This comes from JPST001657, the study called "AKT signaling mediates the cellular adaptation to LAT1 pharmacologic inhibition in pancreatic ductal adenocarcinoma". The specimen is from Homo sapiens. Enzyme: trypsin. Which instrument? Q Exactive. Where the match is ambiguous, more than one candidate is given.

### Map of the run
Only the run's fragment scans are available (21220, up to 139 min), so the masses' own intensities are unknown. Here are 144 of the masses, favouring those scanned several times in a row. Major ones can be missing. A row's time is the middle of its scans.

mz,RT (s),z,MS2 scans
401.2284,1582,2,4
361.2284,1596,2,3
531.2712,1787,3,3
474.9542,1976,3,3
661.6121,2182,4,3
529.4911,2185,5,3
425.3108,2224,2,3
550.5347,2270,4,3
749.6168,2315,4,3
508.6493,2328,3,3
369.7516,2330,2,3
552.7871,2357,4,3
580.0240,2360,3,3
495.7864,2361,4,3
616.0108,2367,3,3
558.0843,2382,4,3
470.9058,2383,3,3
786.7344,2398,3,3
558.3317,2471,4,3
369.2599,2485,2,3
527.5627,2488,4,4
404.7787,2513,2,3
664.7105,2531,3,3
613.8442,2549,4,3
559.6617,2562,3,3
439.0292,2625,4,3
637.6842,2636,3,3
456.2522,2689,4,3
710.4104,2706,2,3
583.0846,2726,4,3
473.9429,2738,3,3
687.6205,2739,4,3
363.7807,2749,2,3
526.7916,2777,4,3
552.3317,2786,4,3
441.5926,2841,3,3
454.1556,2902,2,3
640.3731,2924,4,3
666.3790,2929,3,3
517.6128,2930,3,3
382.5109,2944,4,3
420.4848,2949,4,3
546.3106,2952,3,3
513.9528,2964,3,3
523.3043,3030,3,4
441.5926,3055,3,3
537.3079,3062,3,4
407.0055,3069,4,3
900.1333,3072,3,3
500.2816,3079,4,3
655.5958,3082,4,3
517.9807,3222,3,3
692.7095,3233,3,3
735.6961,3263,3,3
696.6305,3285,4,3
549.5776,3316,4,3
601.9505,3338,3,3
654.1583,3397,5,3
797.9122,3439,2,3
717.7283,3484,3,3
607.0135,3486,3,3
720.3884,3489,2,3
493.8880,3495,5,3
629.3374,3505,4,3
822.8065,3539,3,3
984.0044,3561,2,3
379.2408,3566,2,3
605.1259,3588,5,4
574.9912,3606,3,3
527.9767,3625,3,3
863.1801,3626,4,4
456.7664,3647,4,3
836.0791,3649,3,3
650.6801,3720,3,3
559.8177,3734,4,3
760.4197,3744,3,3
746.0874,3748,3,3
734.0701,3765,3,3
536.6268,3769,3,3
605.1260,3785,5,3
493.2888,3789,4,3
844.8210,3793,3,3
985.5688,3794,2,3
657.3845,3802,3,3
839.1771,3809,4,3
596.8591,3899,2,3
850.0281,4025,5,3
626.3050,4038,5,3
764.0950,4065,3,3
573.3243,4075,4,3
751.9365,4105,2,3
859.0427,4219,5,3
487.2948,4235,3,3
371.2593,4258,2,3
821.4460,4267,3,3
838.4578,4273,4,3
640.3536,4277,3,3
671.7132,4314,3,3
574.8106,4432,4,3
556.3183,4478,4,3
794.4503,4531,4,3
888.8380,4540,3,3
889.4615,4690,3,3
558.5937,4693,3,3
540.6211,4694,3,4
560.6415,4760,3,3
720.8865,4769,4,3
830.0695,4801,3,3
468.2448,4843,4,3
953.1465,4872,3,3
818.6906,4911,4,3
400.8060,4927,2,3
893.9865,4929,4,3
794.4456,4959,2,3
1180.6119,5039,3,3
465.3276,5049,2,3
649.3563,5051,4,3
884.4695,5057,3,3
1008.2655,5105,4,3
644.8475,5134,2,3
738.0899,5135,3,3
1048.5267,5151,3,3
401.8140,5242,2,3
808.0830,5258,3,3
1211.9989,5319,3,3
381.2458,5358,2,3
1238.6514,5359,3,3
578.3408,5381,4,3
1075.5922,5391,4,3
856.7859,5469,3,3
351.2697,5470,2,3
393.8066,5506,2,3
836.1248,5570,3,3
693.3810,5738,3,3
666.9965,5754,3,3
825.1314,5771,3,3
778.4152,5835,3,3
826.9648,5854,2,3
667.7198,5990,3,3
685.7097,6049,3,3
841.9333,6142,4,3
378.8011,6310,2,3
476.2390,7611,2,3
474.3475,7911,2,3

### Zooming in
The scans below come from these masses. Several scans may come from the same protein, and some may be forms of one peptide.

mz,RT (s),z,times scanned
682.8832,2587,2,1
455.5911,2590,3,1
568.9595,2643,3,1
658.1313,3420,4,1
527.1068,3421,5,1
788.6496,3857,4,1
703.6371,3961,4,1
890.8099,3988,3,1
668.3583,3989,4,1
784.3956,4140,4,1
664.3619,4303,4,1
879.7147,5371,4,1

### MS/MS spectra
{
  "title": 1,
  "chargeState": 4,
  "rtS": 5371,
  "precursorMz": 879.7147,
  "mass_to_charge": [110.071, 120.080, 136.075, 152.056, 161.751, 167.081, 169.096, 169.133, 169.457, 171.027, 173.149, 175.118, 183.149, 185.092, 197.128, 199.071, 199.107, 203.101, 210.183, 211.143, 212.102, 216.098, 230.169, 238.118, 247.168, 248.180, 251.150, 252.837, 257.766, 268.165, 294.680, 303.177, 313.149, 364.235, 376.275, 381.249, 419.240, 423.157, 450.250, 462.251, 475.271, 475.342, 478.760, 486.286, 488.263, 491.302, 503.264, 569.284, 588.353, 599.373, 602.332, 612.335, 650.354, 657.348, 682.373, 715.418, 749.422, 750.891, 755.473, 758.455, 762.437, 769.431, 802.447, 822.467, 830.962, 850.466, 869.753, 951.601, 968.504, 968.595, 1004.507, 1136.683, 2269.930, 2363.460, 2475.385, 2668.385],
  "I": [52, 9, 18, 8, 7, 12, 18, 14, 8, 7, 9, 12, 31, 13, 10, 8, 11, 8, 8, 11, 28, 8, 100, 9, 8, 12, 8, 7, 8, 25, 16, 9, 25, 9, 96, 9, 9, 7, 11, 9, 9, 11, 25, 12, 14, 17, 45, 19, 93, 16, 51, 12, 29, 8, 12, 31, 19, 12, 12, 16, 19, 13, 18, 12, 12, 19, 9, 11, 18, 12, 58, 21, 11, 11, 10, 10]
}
Peptide matches:
- (tmt)-SGEVISSDPN(deam)T(ph)PVPASPAHLLPAPLGLPDK(tmt) (toss-up)
- (tmt)-SGEVISSDPNT(ph)PVPASPAHLLPAPLGLPDK(tmt) as its M+1 isotope (long shot)
- (tmt)-SGEVISSDPNTPVPAS(ph)PAHLLPAPLGLPDK(tmt) as its M+1 isotope (long shot)
Fragment assignments, taking the likeliest candidate:
imm H	110.07
intact tag	230.17
internal-VPA	268.17
y3^2	294.68
internal-HLL	364.24
y1	376.28
internal-PLGL	381.25
internal-PAHL	419.24
a3	475.27
y2	491.30
b3	503.26
y3	588.35
b4	602.33
b5	715.42
y5	758.46
b6	802.45
y7	968.60
b8	1004.51
y9	1136.68

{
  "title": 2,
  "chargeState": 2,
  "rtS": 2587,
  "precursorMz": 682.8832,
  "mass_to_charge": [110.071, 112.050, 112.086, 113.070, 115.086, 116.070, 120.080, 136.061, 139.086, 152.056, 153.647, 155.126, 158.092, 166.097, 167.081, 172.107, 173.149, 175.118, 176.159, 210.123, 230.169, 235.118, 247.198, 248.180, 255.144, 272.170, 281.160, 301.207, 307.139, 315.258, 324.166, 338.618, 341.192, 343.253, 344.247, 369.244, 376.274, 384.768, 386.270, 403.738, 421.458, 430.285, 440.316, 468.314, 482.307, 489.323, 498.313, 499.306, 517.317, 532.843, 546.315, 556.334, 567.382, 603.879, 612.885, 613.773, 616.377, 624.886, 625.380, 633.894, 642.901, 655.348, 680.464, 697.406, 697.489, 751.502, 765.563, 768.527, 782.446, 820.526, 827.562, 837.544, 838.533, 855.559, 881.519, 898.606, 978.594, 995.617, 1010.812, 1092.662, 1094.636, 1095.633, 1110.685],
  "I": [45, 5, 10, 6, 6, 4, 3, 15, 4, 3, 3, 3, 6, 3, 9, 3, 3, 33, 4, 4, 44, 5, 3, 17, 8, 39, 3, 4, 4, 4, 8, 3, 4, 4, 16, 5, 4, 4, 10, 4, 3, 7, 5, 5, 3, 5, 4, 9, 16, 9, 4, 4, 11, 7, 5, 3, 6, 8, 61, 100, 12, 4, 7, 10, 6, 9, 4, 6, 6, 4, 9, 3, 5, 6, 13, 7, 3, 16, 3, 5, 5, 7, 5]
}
Peptide matches:
- (tmt)-RVVLASAS(ph)PR (near certain)
Fragment assignments:
imm R-NH3	112.09
y1-NH3	158.09
y1	175.12
intact tag	230.17
y2-NH3	255.14
y2	272.17
y3-H3PO4	341.19
b5^2	384.77
b1	386.27
b2-NH3	468.31
b8-H3PO4^2	498.31
b3-NH3	567.38
precursor-H3PO4^2	633.89
b4-NH3	680.46
b4	697.49
b5-NH3	751.50
b5	768.53
y8-H3PO4	782.45
a6	827.56
b6-H2O	837.54
b6-NH3	838.53
b6	855.56
y9-H3PO4	881.52
b8-H3PO4	995.62
b9-H3PO4	1092.66

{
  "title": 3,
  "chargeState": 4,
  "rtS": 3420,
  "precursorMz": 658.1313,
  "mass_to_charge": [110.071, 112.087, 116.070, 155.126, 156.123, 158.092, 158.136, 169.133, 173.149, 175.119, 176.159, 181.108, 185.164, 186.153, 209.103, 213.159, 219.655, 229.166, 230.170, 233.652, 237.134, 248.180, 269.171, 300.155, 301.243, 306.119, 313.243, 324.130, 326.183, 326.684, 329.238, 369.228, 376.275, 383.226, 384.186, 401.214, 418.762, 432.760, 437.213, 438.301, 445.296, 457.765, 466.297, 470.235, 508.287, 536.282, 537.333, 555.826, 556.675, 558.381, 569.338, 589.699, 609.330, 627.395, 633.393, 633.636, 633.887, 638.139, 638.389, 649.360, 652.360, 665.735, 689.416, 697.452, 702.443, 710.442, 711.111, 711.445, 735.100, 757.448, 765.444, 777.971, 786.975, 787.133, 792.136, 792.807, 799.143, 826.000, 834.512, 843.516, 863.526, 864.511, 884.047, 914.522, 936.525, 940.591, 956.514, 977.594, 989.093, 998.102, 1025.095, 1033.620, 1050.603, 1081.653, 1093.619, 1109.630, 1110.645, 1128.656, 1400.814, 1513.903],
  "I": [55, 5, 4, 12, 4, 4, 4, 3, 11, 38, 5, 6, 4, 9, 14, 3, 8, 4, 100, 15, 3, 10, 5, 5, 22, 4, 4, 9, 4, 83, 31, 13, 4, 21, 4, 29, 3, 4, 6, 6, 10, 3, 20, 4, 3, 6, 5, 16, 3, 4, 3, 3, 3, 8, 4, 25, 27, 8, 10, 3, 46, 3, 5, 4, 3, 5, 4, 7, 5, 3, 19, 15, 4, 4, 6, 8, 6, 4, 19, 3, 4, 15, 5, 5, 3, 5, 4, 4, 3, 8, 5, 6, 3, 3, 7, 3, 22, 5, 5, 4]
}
Peptide matches:
- (tmt)-VHADLVISK(tmt)PVSK(tmt)S(ph)PER (very likely)
- (tmt)-VHADLVISK(tmt)PVS(ph)K(tmt)SPER (long shot)
The peaks do not settle the modification site.
Fragment assignments, taking the likeliest candidate:
imm H	110.07
imm R-NH3	112.09
y1-NH3	158.09
y1	175.12
internal-HA-CO	181.11
internal-LV-CO	185.16
internal-HA	209.10
internal-LV	213.16
intact tag	230.17
b2^2	233.65
b3^2	269.17
internal-ADL	300.16
a1	301.24
internal-HAD	324.13
b4^2	326.68
b1	329.24
b5^2	383.23
y3-NH3	384.19
y3	401.21
b6^2	432.76
internal-HADL	437.21
a2	438.30
internal-SK(tmt)	445.30
y6-H3PO4^2	457.77
b2	466.30
y4-H3PO4	470.24
b3	537.33
y8-H3PO4^2	555.83
internal-ISK(tmt)	558.38
precursor-H3PO4^4	633.64
precursor-H3PO4^4 iso1	633.89
b4	652.36
b9-H2O^2	702.44
b9^2	711.45
b5	765.44
y10-H3PO4^2	777.97
y11-H3PO4^2	834.51
b6	864.51
y12-H3PO4^2	884.05
y6-H3PO4	914.52
y13-H3PO4^2	940.59
b7	977.59
y14-H3PO4^2	998.10
y15-H3PO4^2	1033.62
y8-H3PO4	1110.65

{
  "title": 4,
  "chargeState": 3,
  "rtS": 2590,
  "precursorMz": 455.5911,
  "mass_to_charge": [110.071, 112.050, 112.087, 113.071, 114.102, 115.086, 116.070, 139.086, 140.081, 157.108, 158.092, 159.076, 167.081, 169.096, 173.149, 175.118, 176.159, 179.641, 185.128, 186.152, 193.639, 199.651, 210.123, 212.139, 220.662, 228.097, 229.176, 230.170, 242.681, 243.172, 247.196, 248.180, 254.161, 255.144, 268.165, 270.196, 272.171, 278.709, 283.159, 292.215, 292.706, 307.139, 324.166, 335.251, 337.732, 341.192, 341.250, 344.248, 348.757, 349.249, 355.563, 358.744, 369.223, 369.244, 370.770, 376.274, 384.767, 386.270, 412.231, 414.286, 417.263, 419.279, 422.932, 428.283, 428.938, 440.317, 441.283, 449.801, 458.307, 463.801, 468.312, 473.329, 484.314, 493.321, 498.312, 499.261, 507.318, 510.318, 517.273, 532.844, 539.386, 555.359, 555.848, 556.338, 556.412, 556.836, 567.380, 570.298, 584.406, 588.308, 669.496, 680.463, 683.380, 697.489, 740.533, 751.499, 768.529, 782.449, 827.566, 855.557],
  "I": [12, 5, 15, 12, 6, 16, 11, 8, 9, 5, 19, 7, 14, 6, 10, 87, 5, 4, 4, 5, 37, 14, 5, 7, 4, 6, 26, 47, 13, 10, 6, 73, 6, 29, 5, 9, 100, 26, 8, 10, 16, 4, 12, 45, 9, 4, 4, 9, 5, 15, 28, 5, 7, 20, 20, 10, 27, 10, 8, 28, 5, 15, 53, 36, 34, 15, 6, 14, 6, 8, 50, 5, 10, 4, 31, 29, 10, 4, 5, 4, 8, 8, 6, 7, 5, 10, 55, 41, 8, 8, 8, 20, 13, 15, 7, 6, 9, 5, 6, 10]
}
The same neutral mass as scan 2, at another charge and at about the same time. Shared peaks include scan 2's b1, b4, b5, b5^2, b6, y1 and y2.
Peptide matches:
- (tmt)-RVVLASAS(ph)PR (near certain)
Fragment assignments:
imm R-NH3	112.09
y1-H2O	157.11
y1-NH3	158.09
internal-AS	159.08
y1	175.12
internal-LA	185.13
b1^2	193.64
intact tag	230.17
b2^2	243.17
y2-H2O	254.16
y2-NH3	255.14
y2	272.17
b3^2	292.71
y3-H3PO4	341.19
b4^2	349.25
b5^2	384.77
b1	386.27
y4-H3PO4	412.23
b6-H2O^2	419.28
precursor-H3PO4^3	422.93
b6^2	428.28
b7^2	463.80
b2-NH3	468.31
b8-H3PO4^2	498.31
y5-H3PO4	499.26
a3	556.41
b3-NH3	567.38
y6-H3PO4	570.30
b3	584.41
a4	669.50
b4-NH3	680.46
y7-H3PO4	683.38
b4	697.49
a5	740.53
b5-NH3	751.50
b5	768.53
y8-H3PO4	782.45
a6	827.57
b6	855.56

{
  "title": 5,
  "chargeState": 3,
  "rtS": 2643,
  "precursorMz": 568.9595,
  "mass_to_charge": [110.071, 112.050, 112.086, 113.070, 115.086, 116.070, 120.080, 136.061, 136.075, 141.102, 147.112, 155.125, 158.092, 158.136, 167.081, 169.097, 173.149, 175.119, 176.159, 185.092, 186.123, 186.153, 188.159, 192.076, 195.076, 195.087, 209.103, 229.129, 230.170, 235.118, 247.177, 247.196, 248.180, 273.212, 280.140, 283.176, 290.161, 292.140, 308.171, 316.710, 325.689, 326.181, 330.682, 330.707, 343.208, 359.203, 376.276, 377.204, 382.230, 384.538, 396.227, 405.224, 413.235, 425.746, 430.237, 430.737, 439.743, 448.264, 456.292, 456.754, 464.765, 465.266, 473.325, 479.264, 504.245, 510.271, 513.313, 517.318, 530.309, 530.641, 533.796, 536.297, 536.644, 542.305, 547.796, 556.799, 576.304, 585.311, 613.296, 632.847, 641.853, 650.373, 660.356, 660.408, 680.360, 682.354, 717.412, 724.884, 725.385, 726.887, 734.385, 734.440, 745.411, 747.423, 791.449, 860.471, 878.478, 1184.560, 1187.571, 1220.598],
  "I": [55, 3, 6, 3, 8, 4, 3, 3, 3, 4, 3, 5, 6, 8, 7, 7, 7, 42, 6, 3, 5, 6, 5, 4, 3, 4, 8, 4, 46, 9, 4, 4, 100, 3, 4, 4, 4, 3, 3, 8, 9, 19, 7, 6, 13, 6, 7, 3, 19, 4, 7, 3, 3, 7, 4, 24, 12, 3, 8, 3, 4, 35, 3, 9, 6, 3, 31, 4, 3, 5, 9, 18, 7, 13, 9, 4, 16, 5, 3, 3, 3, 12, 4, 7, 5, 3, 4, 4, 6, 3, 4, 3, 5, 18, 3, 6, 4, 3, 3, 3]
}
Peptide matches: none found

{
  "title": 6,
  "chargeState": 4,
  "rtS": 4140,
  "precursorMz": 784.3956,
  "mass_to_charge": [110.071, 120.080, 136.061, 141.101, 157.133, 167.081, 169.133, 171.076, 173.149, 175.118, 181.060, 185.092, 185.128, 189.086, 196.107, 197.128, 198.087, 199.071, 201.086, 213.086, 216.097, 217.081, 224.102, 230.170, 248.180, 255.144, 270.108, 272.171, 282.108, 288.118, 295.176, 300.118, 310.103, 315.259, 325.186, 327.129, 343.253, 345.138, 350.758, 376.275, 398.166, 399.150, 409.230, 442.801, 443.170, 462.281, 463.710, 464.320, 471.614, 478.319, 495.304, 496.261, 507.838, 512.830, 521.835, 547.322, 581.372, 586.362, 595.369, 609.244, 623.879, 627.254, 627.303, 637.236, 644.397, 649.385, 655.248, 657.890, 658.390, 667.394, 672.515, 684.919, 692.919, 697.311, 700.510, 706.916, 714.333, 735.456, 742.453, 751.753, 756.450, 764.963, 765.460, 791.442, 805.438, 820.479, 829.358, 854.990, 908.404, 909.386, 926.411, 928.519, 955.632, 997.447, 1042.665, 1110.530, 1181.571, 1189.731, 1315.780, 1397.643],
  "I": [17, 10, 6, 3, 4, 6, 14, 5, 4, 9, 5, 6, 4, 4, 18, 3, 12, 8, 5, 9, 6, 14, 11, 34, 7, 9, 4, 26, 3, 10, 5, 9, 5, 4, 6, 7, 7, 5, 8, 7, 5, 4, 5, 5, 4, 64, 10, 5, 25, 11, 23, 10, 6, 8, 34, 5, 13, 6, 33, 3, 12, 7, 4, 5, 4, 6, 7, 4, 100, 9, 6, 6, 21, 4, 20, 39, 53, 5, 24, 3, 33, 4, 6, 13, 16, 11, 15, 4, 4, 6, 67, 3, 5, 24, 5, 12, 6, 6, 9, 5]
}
Peptide matches:
- (tmt)-LK(tmt)PSASFGS(ph)PVQSEALAPDSMSHPR (near certain)
Fragment assignments:
imm H	110.07
imm F	120.08
internal-AL-CO	157.13
internal-PS-H2O	167.08
internal-PV-CO	169.13
y1	175.12
internal-PS	185.09
internal-AL	185.13
internal-SE-CO	189.09
internal-PV	197.13
internal-QS-H2O	198.09
internal-SE-H2O	199.07
internal-EA	201.09
internal-PD	213.09
internal-QS	216.10
internal-SE	217.08
intact tag	230.17
y2-NH3	255.14
internal-SEA-H2O	270.11
y2	272.17
internal-PDS-H2O	282.11
internal-SEA	288.12
internal-PDS	300.12
a1	315.26
internal-PVQ	325.19
internal-QSE-H2O	327.13
b1	343.25
internal-QSE	345.14
b2^2	350.76
y3	409.23
b4^2	442.80
internal-SMSH	443.17
y8^2	463.71
b5^2	478.32
y4	496.26
b6-H2O^2	512.83
b6^2	521.84
b7-H2O^2	586.36
b7^2	595.37
b8^2	623.88
y5	627.30
internal-PDSMSH	655.25
b9-H3PO4^2	658.39
a2	672.52
y6-NH3	697.31
b2	700.51
b10-H3PO4^2	706.92
y6	714.33
b11-H3PO4^2	756.45
b11^2	805.44
b12-H3PO4^2	820.48
y7	829.36
y8-H2O	908.40
y8-NH3	909.39
y8	926.41
b14-H3PO4^2	928.52
b5	955.63
y9	997.45
b6	1042.67
y10	1110.53
y11	1181.57
b7	1189.73
b9-H3PO4	1315.78
y13	1397.64

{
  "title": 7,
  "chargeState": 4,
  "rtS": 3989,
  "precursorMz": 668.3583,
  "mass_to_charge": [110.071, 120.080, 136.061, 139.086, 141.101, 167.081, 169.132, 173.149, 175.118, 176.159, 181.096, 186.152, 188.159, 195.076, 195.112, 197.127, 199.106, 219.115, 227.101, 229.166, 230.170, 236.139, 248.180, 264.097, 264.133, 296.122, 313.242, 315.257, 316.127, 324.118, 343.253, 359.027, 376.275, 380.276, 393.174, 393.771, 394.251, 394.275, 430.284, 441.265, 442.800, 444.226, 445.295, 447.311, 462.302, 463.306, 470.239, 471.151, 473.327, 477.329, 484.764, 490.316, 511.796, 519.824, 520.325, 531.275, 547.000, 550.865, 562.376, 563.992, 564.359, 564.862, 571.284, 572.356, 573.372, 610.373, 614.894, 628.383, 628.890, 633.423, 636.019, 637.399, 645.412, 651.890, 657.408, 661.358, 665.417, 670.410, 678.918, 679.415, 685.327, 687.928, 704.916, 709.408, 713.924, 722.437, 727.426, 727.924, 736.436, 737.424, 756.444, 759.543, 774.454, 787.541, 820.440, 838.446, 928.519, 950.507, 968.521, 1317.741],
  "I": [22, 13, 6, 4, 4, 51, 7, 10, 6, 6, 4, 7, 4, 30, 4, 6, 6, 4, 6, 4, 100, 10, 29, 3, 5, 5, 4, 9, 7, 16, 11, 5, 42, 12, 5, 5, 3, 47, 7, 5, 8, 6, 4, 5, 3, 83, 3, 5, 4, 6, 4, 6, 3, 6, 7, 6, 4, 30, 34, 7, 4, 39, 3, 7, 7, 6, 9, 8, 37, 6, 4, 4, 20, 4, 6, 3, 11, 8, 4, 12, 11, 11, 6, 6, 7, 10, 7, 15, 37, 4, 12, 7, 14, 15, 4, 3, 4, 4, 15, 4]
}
Peptide matches:
- (tmt)-LSK(tmt)PPFQTNPS(ph)PEM(ox)VSK(tmt) (very likely)
- (tmt)-LSK(tmt)PPFQT(ph)NPSPEM(ox)VSK(tmt) (long shot)
The peaks do not settle the modification site.
Fragment assignments, taking the likeliest candidate:
imm F	120.08
intact tag	230.17
a1	315.26
b1	343.25
y1	376.28
b3^2	394.28
b2	430.28
b4^2	442.80
y2-H2O	445.30
y2	463.31
internal-PPFQ	470.24
y3	562.38
b6^2	564.86
internal-PPFQT	571.28
b7^2	628.89
y4-CH4SO	645.41
b8-H2O^2	670.41
b8^2	679.42
internal-PPFQTN	685.33
y4	709.41
b9-H2O^2	727.43
b9-NH3^2	727.92
b9^2	736.44
a3	759.54
y5-CH4SO	774.45
b3	787.54
y5-H2O	820.44
y5	838.45

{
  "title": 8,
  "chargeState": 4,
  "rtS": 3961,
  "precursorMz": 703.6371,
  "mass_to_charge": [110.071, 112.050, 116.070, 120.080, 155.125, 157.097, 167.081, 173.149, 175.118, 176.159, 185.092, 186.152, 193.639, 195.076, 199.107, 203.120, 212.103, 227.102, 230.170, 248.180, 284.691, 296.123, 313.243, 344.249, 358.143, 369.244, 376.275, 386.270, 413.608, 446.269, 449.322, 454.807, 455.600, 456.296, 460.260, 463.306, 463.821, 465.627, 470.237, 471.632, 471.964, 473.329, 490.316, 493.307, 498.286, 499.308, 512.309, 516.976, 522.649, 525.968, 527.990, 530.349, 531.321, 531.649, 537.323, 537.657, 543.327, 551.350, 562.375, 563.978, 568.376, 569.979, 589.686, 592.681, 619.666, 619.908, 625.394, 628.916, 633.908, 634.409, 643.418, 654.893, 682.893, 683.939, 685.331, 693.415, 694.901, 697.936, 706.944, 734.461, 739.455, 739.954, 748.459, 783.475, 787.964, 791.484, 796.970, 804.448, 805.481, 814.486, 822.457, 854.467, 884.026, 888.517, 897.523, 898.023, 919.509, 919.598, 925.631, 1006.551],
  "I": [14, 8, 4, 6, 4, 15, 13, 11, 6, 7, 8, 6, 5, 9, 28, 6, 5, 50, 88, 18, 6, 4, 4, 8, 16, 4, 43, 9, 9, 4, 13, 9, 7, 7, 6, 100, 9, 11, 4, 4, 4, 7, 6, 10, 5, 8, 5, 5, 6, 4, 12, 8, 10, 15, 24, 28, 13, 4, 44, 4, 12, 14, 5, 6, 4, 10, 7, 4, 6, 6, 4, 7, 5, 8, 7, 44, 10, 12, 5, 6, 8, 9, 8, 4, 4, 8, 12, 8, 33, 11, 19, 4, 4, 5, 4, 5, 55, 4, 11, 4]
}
Peptide matches:
- (tmt)-RLS(ph)K(tmt)PPFQTNPSPEMVSK(tmt) as its M+1 isotope (near certain)
Fragment assignments:
imm F	120.08
b1^2	193.64
intact tag	230.17
b3-H3PO4^2	284.69
internal-PEM	358.14
y1	376.28
b1	386.27
b7^3	455.60
y6^2	460.26
y2	463.31
internal-PPFQ	470.24
b8^3	498.29
b4^2	512.31
y3	562.38
b3-H3PO4	568.38
b10^3	569.98
b7-H3PO4^2	633.91
b7-H3PO4^2 iso1	634.41
b7^2	682.89
internal-PPFQTN	685.33
y4	693.42
b8-H3PO4^2	697.94
b9-H3PO4^2	748.46
y5-H2O	804.45
b10-H3PO4^2	805.48
y5	822.46
b10^2	854.47
b12-H3PO4^2	897.52
b12-H3PO4^2 iso1	898.02
y6	919.51
b4-H3PO4	925.63
y7	1006.55

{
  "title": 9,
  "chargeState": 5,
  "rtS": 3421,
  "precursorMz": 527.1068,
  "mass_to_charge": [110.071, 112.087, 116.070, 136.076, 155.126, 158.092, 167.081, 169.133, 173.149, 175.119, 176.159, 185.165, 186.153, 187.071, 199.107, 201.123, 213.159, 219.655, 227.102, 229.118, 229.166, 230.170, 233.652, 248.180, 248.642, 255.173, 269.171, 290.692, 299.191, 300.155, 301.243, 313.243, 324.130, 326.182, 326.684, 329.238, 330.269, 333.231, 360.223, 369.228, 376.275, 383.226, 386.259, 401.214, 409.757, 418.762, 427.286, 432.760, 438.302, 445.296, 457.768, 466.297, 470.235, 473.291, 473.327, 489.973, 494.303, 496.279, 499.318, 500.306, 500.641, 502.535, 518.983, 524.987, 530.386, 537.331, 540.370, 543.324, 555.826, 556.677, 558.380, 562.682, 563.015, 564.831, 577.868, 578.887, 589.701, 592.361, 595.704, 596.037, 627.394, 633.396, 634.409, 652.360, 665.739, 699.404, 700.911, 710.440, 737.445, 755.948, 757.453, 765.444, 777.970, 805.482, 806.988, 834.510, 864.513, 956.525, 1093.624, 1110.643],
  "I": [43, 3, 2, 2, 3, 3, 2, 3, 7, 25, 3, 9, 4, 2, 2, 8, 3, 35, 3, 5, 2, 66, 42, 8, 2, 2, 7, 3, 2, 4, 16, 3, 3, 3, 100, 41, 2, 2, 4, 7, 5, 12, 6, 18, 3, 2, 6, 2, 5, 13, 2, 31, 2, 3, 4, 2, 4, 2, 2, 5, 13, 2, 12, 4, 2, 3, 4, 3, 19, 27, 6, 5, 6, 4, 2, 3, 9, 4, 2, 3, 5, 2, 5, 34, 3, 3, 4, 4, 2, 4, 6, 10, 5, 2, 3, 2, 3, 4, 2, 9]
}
Peptide matches:
- (tmt)-VHADLVISK(tmt)PVSK(tmt)S(ph)PER as its M+2 isotope (very likely)
- (tmt)-VHADLVISK(tmt)PVS(ph)K(tmt)SPER as its M+2 isotope (long shot)
The peaks do not settle the modification site.
Fragment assignments, taking the likeliest candidate:
imm H	110.07
imm R-NH3	112.09
y1-NH3	158.09
y1	175.12
internal-LV-CO	185.17
internal-AD	187.07
internal-PE-CO	199.11
internal-IS	201.12
internal-LV	213.16
internal-PE	227.10
internal-DL	229.12
intact tag	230.17
b2^2	233.65
b3^2	269.17
internal-ADL	300.16
a1	301.24
internal-HAD	324.13
b4^2	326.68
b1	329.24
b5^2	383.23
y3	401.21
internal-SK(tmt)-H2O	427.29
b6^2	432.76
a2	438.30
internal-SK(tmt)	445.30
y6-H3PO4^2	457.77
b2	466.30
y4-H3PO4	470.24
b3	537.33
internal-ISK(tmt)-H2O	540.37
y8-H3PO4^2	555.83
internal-ISK(tmt)	558.38
b4	652.36
a5	737.45
b5	765.44
y10-H3PO4^2	777.97
y11-H3PO4^2	834.51
b6	864.51
y8-H3PO4	1110.64

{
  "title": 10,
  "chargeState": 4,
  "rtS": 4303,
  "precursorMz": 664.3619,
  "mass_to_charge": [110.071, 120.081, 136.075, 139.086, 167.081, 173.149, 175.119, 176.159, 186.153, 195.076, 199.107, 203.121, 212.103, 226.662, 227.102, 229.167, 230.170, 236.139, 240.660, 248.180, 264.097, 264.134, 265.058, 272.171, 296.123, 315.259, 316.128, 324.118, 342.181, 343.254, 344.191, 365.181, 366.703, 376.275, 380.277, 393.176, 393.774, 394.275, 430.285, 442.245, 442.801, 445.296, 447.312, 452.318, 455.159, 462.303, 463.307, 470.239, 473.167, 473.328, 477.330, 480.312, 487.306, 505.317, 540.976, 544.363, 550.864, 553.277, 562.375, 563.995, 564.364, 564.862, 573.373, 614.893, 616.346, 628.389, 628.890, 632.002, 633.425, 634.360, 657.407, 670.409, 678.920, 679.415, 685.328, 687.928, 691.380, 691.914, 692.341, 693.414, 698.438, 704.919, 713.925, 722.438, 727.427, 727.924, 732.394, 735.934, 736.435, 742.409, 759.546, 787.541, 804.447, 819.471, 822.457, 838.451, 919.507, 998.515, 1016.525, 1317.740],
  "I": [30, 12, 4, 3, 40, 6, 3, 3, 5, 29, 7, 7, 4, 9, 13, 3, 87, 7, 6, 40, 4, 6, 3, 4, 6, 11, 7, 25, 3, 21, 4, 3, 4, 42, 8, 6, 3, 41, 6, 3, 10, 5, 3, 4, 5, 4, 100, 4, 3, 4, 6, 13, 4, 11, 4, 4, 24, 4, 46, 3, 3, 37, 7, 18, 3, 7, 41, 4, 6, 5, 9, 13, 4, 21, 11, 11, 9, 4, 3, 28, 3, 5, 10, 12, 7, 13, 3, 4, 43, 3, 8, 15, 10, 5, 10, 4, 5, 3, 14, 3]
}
Relative to scan 7, the neutral mass is about 15.99 Da lighter. The peaks in common include that scan's b4^2, b6^2, b7^2, b8^2, b9^2, y1, y2 and y3. Shifted by that mass: scan 7's y4 to 693.41, y5 to 822.46.
Peptide matches:
- (tmt)-LSK(tmt)PPFQTNPS(ph)PEMVSK(tmt) (very likely)
- (tmt)-LSK(tmt)PPFQT(ph)NPSPEMVSK(tmt) (long shot)
The peaks do not settle the modification site.
Fragment assignments, taking the likeliest candidate:
imm F	120.08
internal-PE-CO	199.11
internal-NP	212.10
internal-PE	227.10
intact tag	230.17
internal-PS(ph)	265.06
a1	315.26
internal-PPF	342.18
b1	343.25
y1	376.28
b3^2	394.28
b2	430.29
b4^2	442.80
y2-H2O	445.30
y2	463.31
internal-PPFQ	470.24
y3-H2O	544.36
y3	562.38
b6^2	564.86
b7^2	628.89
b8-H2O^2	670.41
b8^2	679.42
internal-PPFQTN	685.33
y4	693.41
b9-H2O^2	727.43
b9-NH3^2	727.92
b9^2	736.44
a3	759.55
b3	787.54
y5-H2O	804.45
b11-H3PO4^2	819.47
y5	822.46
y6	919.51

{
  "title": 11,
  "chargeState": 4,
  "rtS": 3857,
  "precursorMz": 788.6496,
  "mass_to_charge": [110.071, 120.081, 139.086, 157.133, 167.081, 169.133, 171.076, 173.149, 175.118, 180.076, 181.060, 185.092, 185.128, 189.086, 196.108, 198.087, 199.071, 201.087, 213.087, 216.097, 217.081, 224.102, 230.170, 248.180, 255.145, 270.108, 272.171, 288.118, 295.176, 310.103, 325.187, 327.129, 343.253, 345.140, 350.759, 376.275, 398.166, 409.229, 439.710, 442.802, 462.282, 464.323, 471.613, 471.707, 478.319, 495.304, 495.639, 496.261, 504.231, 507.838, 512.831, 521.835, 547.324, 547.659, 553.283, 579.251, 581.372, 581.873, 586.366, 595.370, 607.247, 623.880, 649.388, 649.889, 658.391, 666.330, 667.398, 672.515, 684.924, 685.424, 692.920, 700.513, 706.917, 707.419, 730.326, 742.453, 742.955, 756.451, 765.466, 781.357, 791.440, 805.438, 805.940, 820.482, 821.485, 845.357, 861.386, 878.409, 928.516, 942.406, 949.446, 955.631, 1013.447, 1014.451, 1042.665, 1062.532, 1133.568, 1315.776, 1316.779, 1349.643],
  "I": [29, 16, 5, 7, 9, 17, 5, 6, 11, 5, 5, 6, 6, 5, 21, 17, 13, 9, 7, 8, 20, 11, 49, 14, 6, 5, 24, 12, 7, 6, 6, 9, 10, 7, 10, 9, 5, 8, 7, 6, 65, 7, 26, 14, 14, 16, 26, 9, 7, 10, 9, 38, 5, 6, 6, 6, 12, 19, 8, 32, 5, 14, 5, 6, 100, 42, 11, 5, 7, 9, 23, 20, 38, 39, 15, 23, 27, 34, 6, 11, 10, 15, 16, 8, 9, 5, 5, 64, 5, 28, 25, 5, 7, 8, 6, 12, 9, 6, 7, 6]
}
Peptide matches:
- (tmt)-LK(tmt)PSASFGS(ph)PVQSEALAPDSM(ox)SHPR as its M+1 isotope (near certain)
Fragment assignments:
imm H	110.07
imm F	120.08
y1	175.12
intact tag	230.17
y2-NH3	255.15
internal-SEA-H2O	270.11
y2	272.17
internal-SEA	288.12
internal-PVQ	325.19
internal-QSE-H2O	327.13
b1	343.25
internal-QSE	345.14
b2^2	350.76
y3	409.23
y8-CH4SO^2	439.71
b4^2	442.80
y8^2	471.71
b5^2	478.32
y4	496.26
b6-H2O^2	512.83
b6^2	521.84
b7-H2O^2	586.37
b7^2	595.37
b8^2	623.88
b9-H3PO4^2	658.39
y6-CH4SO	666.33
a2	672.52
b2	700.51
b10-H3PO4^2	706.92
b10-H3PO4^2 iso1	707.42
y6	730.33
b11-H3PO4^2	756.45
y7-CH4SO	781.36
b11^2	805.44
b11^2 iso1	805.94
b12-H3PO4^2	820.48
y7	845.36
y8-CH4SO	878.41
b14-H3PO4^2	928.52
y8	942.41
y9-CH4SO	949.45
b5	955.63
y9	1013.45
y9 iso1	1014.45
b6	1042.67
y10-CH4SO	1062.53
y11-CH4SO	1133.57
b9-H3PO4	1315.78
b9-H3PO4 iso1	1316.78
y13-CH4SO	1349.64

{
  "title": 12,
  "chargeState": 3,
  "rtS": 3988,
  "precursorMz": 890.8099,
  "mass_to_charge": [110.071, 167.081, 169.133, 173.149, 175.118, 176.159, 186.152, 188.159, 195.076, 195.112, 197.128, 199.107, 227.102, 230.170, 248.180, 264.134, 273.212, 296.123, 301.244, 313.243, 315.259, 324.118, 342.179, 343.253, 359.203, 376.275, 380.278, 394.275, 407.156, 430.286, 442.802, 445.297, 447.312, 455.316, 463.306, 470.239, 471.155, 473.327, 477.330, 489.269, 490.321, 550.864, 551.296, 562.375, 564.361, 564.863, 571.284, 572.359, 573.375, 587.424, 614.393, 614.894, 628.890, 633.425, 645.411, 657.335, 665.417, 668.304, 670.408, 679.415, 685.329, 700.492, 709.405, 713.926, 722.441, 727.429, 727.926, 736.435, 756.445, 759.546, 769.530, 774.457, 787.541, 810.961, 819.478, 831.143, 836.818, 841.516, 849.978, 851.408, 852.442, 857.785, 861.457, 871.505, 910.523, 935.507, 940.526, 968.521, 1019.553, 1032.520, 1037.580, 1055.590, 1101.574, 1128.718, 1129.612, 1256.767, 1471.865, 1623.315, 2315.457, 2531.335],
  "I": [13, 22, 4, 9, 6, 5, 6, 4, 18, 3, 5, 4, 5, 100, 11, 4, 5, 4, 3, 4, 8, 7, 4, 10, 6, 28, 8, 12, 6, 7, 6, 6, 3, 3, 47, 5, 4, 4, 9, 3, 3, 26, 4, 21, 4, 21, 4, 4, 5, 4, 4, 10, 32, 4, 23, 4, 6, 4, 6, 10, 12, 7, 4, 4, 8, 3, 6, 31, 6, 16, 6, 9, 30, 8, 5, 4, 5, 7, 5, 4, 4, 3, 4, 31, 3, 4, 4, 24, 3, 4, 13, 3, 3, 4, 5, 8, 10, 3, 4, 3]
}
The same neutral mass as scan 7, at another charge and at about the same time. The peaks in common include that scan's b6^2, b7^2, b8^2, b9^2, y1, y2, y3 and y4.
Peptide matches:
- (tmt)-LSK(tmt)PPFQTNPS(ph)PEM(ox)VSK(tmt) (near certain)
Fragment assignments:
intact tag	230.17
a1	315.26
internal-PPF	342.18
b1	343.25
y1	376.28
b3^2	394.28
b2	430.29
b4^2	442.80
y2-H2O	445.30
y2	463.31
internal-PPFQ	470.24
y8-H3PO4^2	551.30
y3	562.38
b6^2	564.86
internal-PPFQT	571.28
b7^2	628.89
y4-CH4SO	645.41
b8-H2O^2	670.41
b8^2	679.42
internal-PPFQTN	685.33
y4	709.41
b9-H2O^2	727.43
b9-NH3^2	727.93
b9^2	736.44
a3	759.55
b3-H2O	769.53
y5-CH4SO	774.46
b3	787.54
b11-H3PO4^2	819.48
y6-CH4SO	871.51
y6	935.51
y8-H3PO4	1101.57
b6	1128.72
b7	1256.77
b9	1471.87

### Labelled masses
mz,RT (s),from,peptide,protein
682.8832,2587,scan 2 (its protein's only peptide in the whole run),(tmt)-RVVLASAS(ph)PR,ASMTL (rests on one peptide)
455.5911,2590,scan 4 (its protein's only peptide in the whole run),(tmt)-RVVLASAS(ph)PR,ASMTL (rests on one peptide)
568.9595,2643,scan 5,unlabelled,-
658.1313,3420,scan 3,(tmt)-VHADLVISK(tmt)PVSK(tmt)S(ph)PER (site uncertain),ARID4B
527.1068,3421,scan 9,(tmt)-VHADLVISK(tmt)PVSK(tmt)S(ph)PER as its M+2 isotope (site uncertain),ARID4B
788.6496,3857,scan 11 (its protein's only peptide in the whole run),(tmt)-LK(tmt)PSASFGS(ph)PVQSEALAPDSM(ox)SHPR as its M+1 isotope,BLTP3A (rests on one peptide)
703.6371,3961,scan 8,(tmt)-RLS(ph)K(tmt)PPFQTNPSPEMVSK(tmt) as its M+1 isotope,ARID4B
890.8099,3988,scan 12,(tmt)-LSK(tmt)PPFQTNPS(ph)PEM(ox)VSK(tmt),ARID4B
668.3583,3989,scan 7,(tmt)-LSK(tmt)PPFQTNPS(ph)PEM(ox)VSK(tmt) (site uncertain),ARID4B
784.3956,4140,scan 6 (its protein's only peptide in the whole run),(tmt)-LK(tmt)PSASFGS(ph)PVQSEALAPDSMSHPR,BLTP3A (rests on one peptide)
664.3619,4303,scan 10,(tmt)-LSK(tmt)PPFQTNPS(ph)PEMVSK(tmt) (site uncertain),ARID4B
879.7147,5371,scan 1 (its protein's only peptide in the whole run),(tmt)-SGEVISSDPN(deam)T(ph)PVPASPAHLLPAPLGLPDK(tmt) (modification uncertain),CHD5 (rests on one peptide)

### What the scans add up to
- Scans 3, 7, 8, 9, 10 and 12: 3 peptides of AT-rich interactive domain-containing protein 4B (ARID4B, Q4LE39). These scans cover residues 664-681 and 765-781 of its 1312 residues.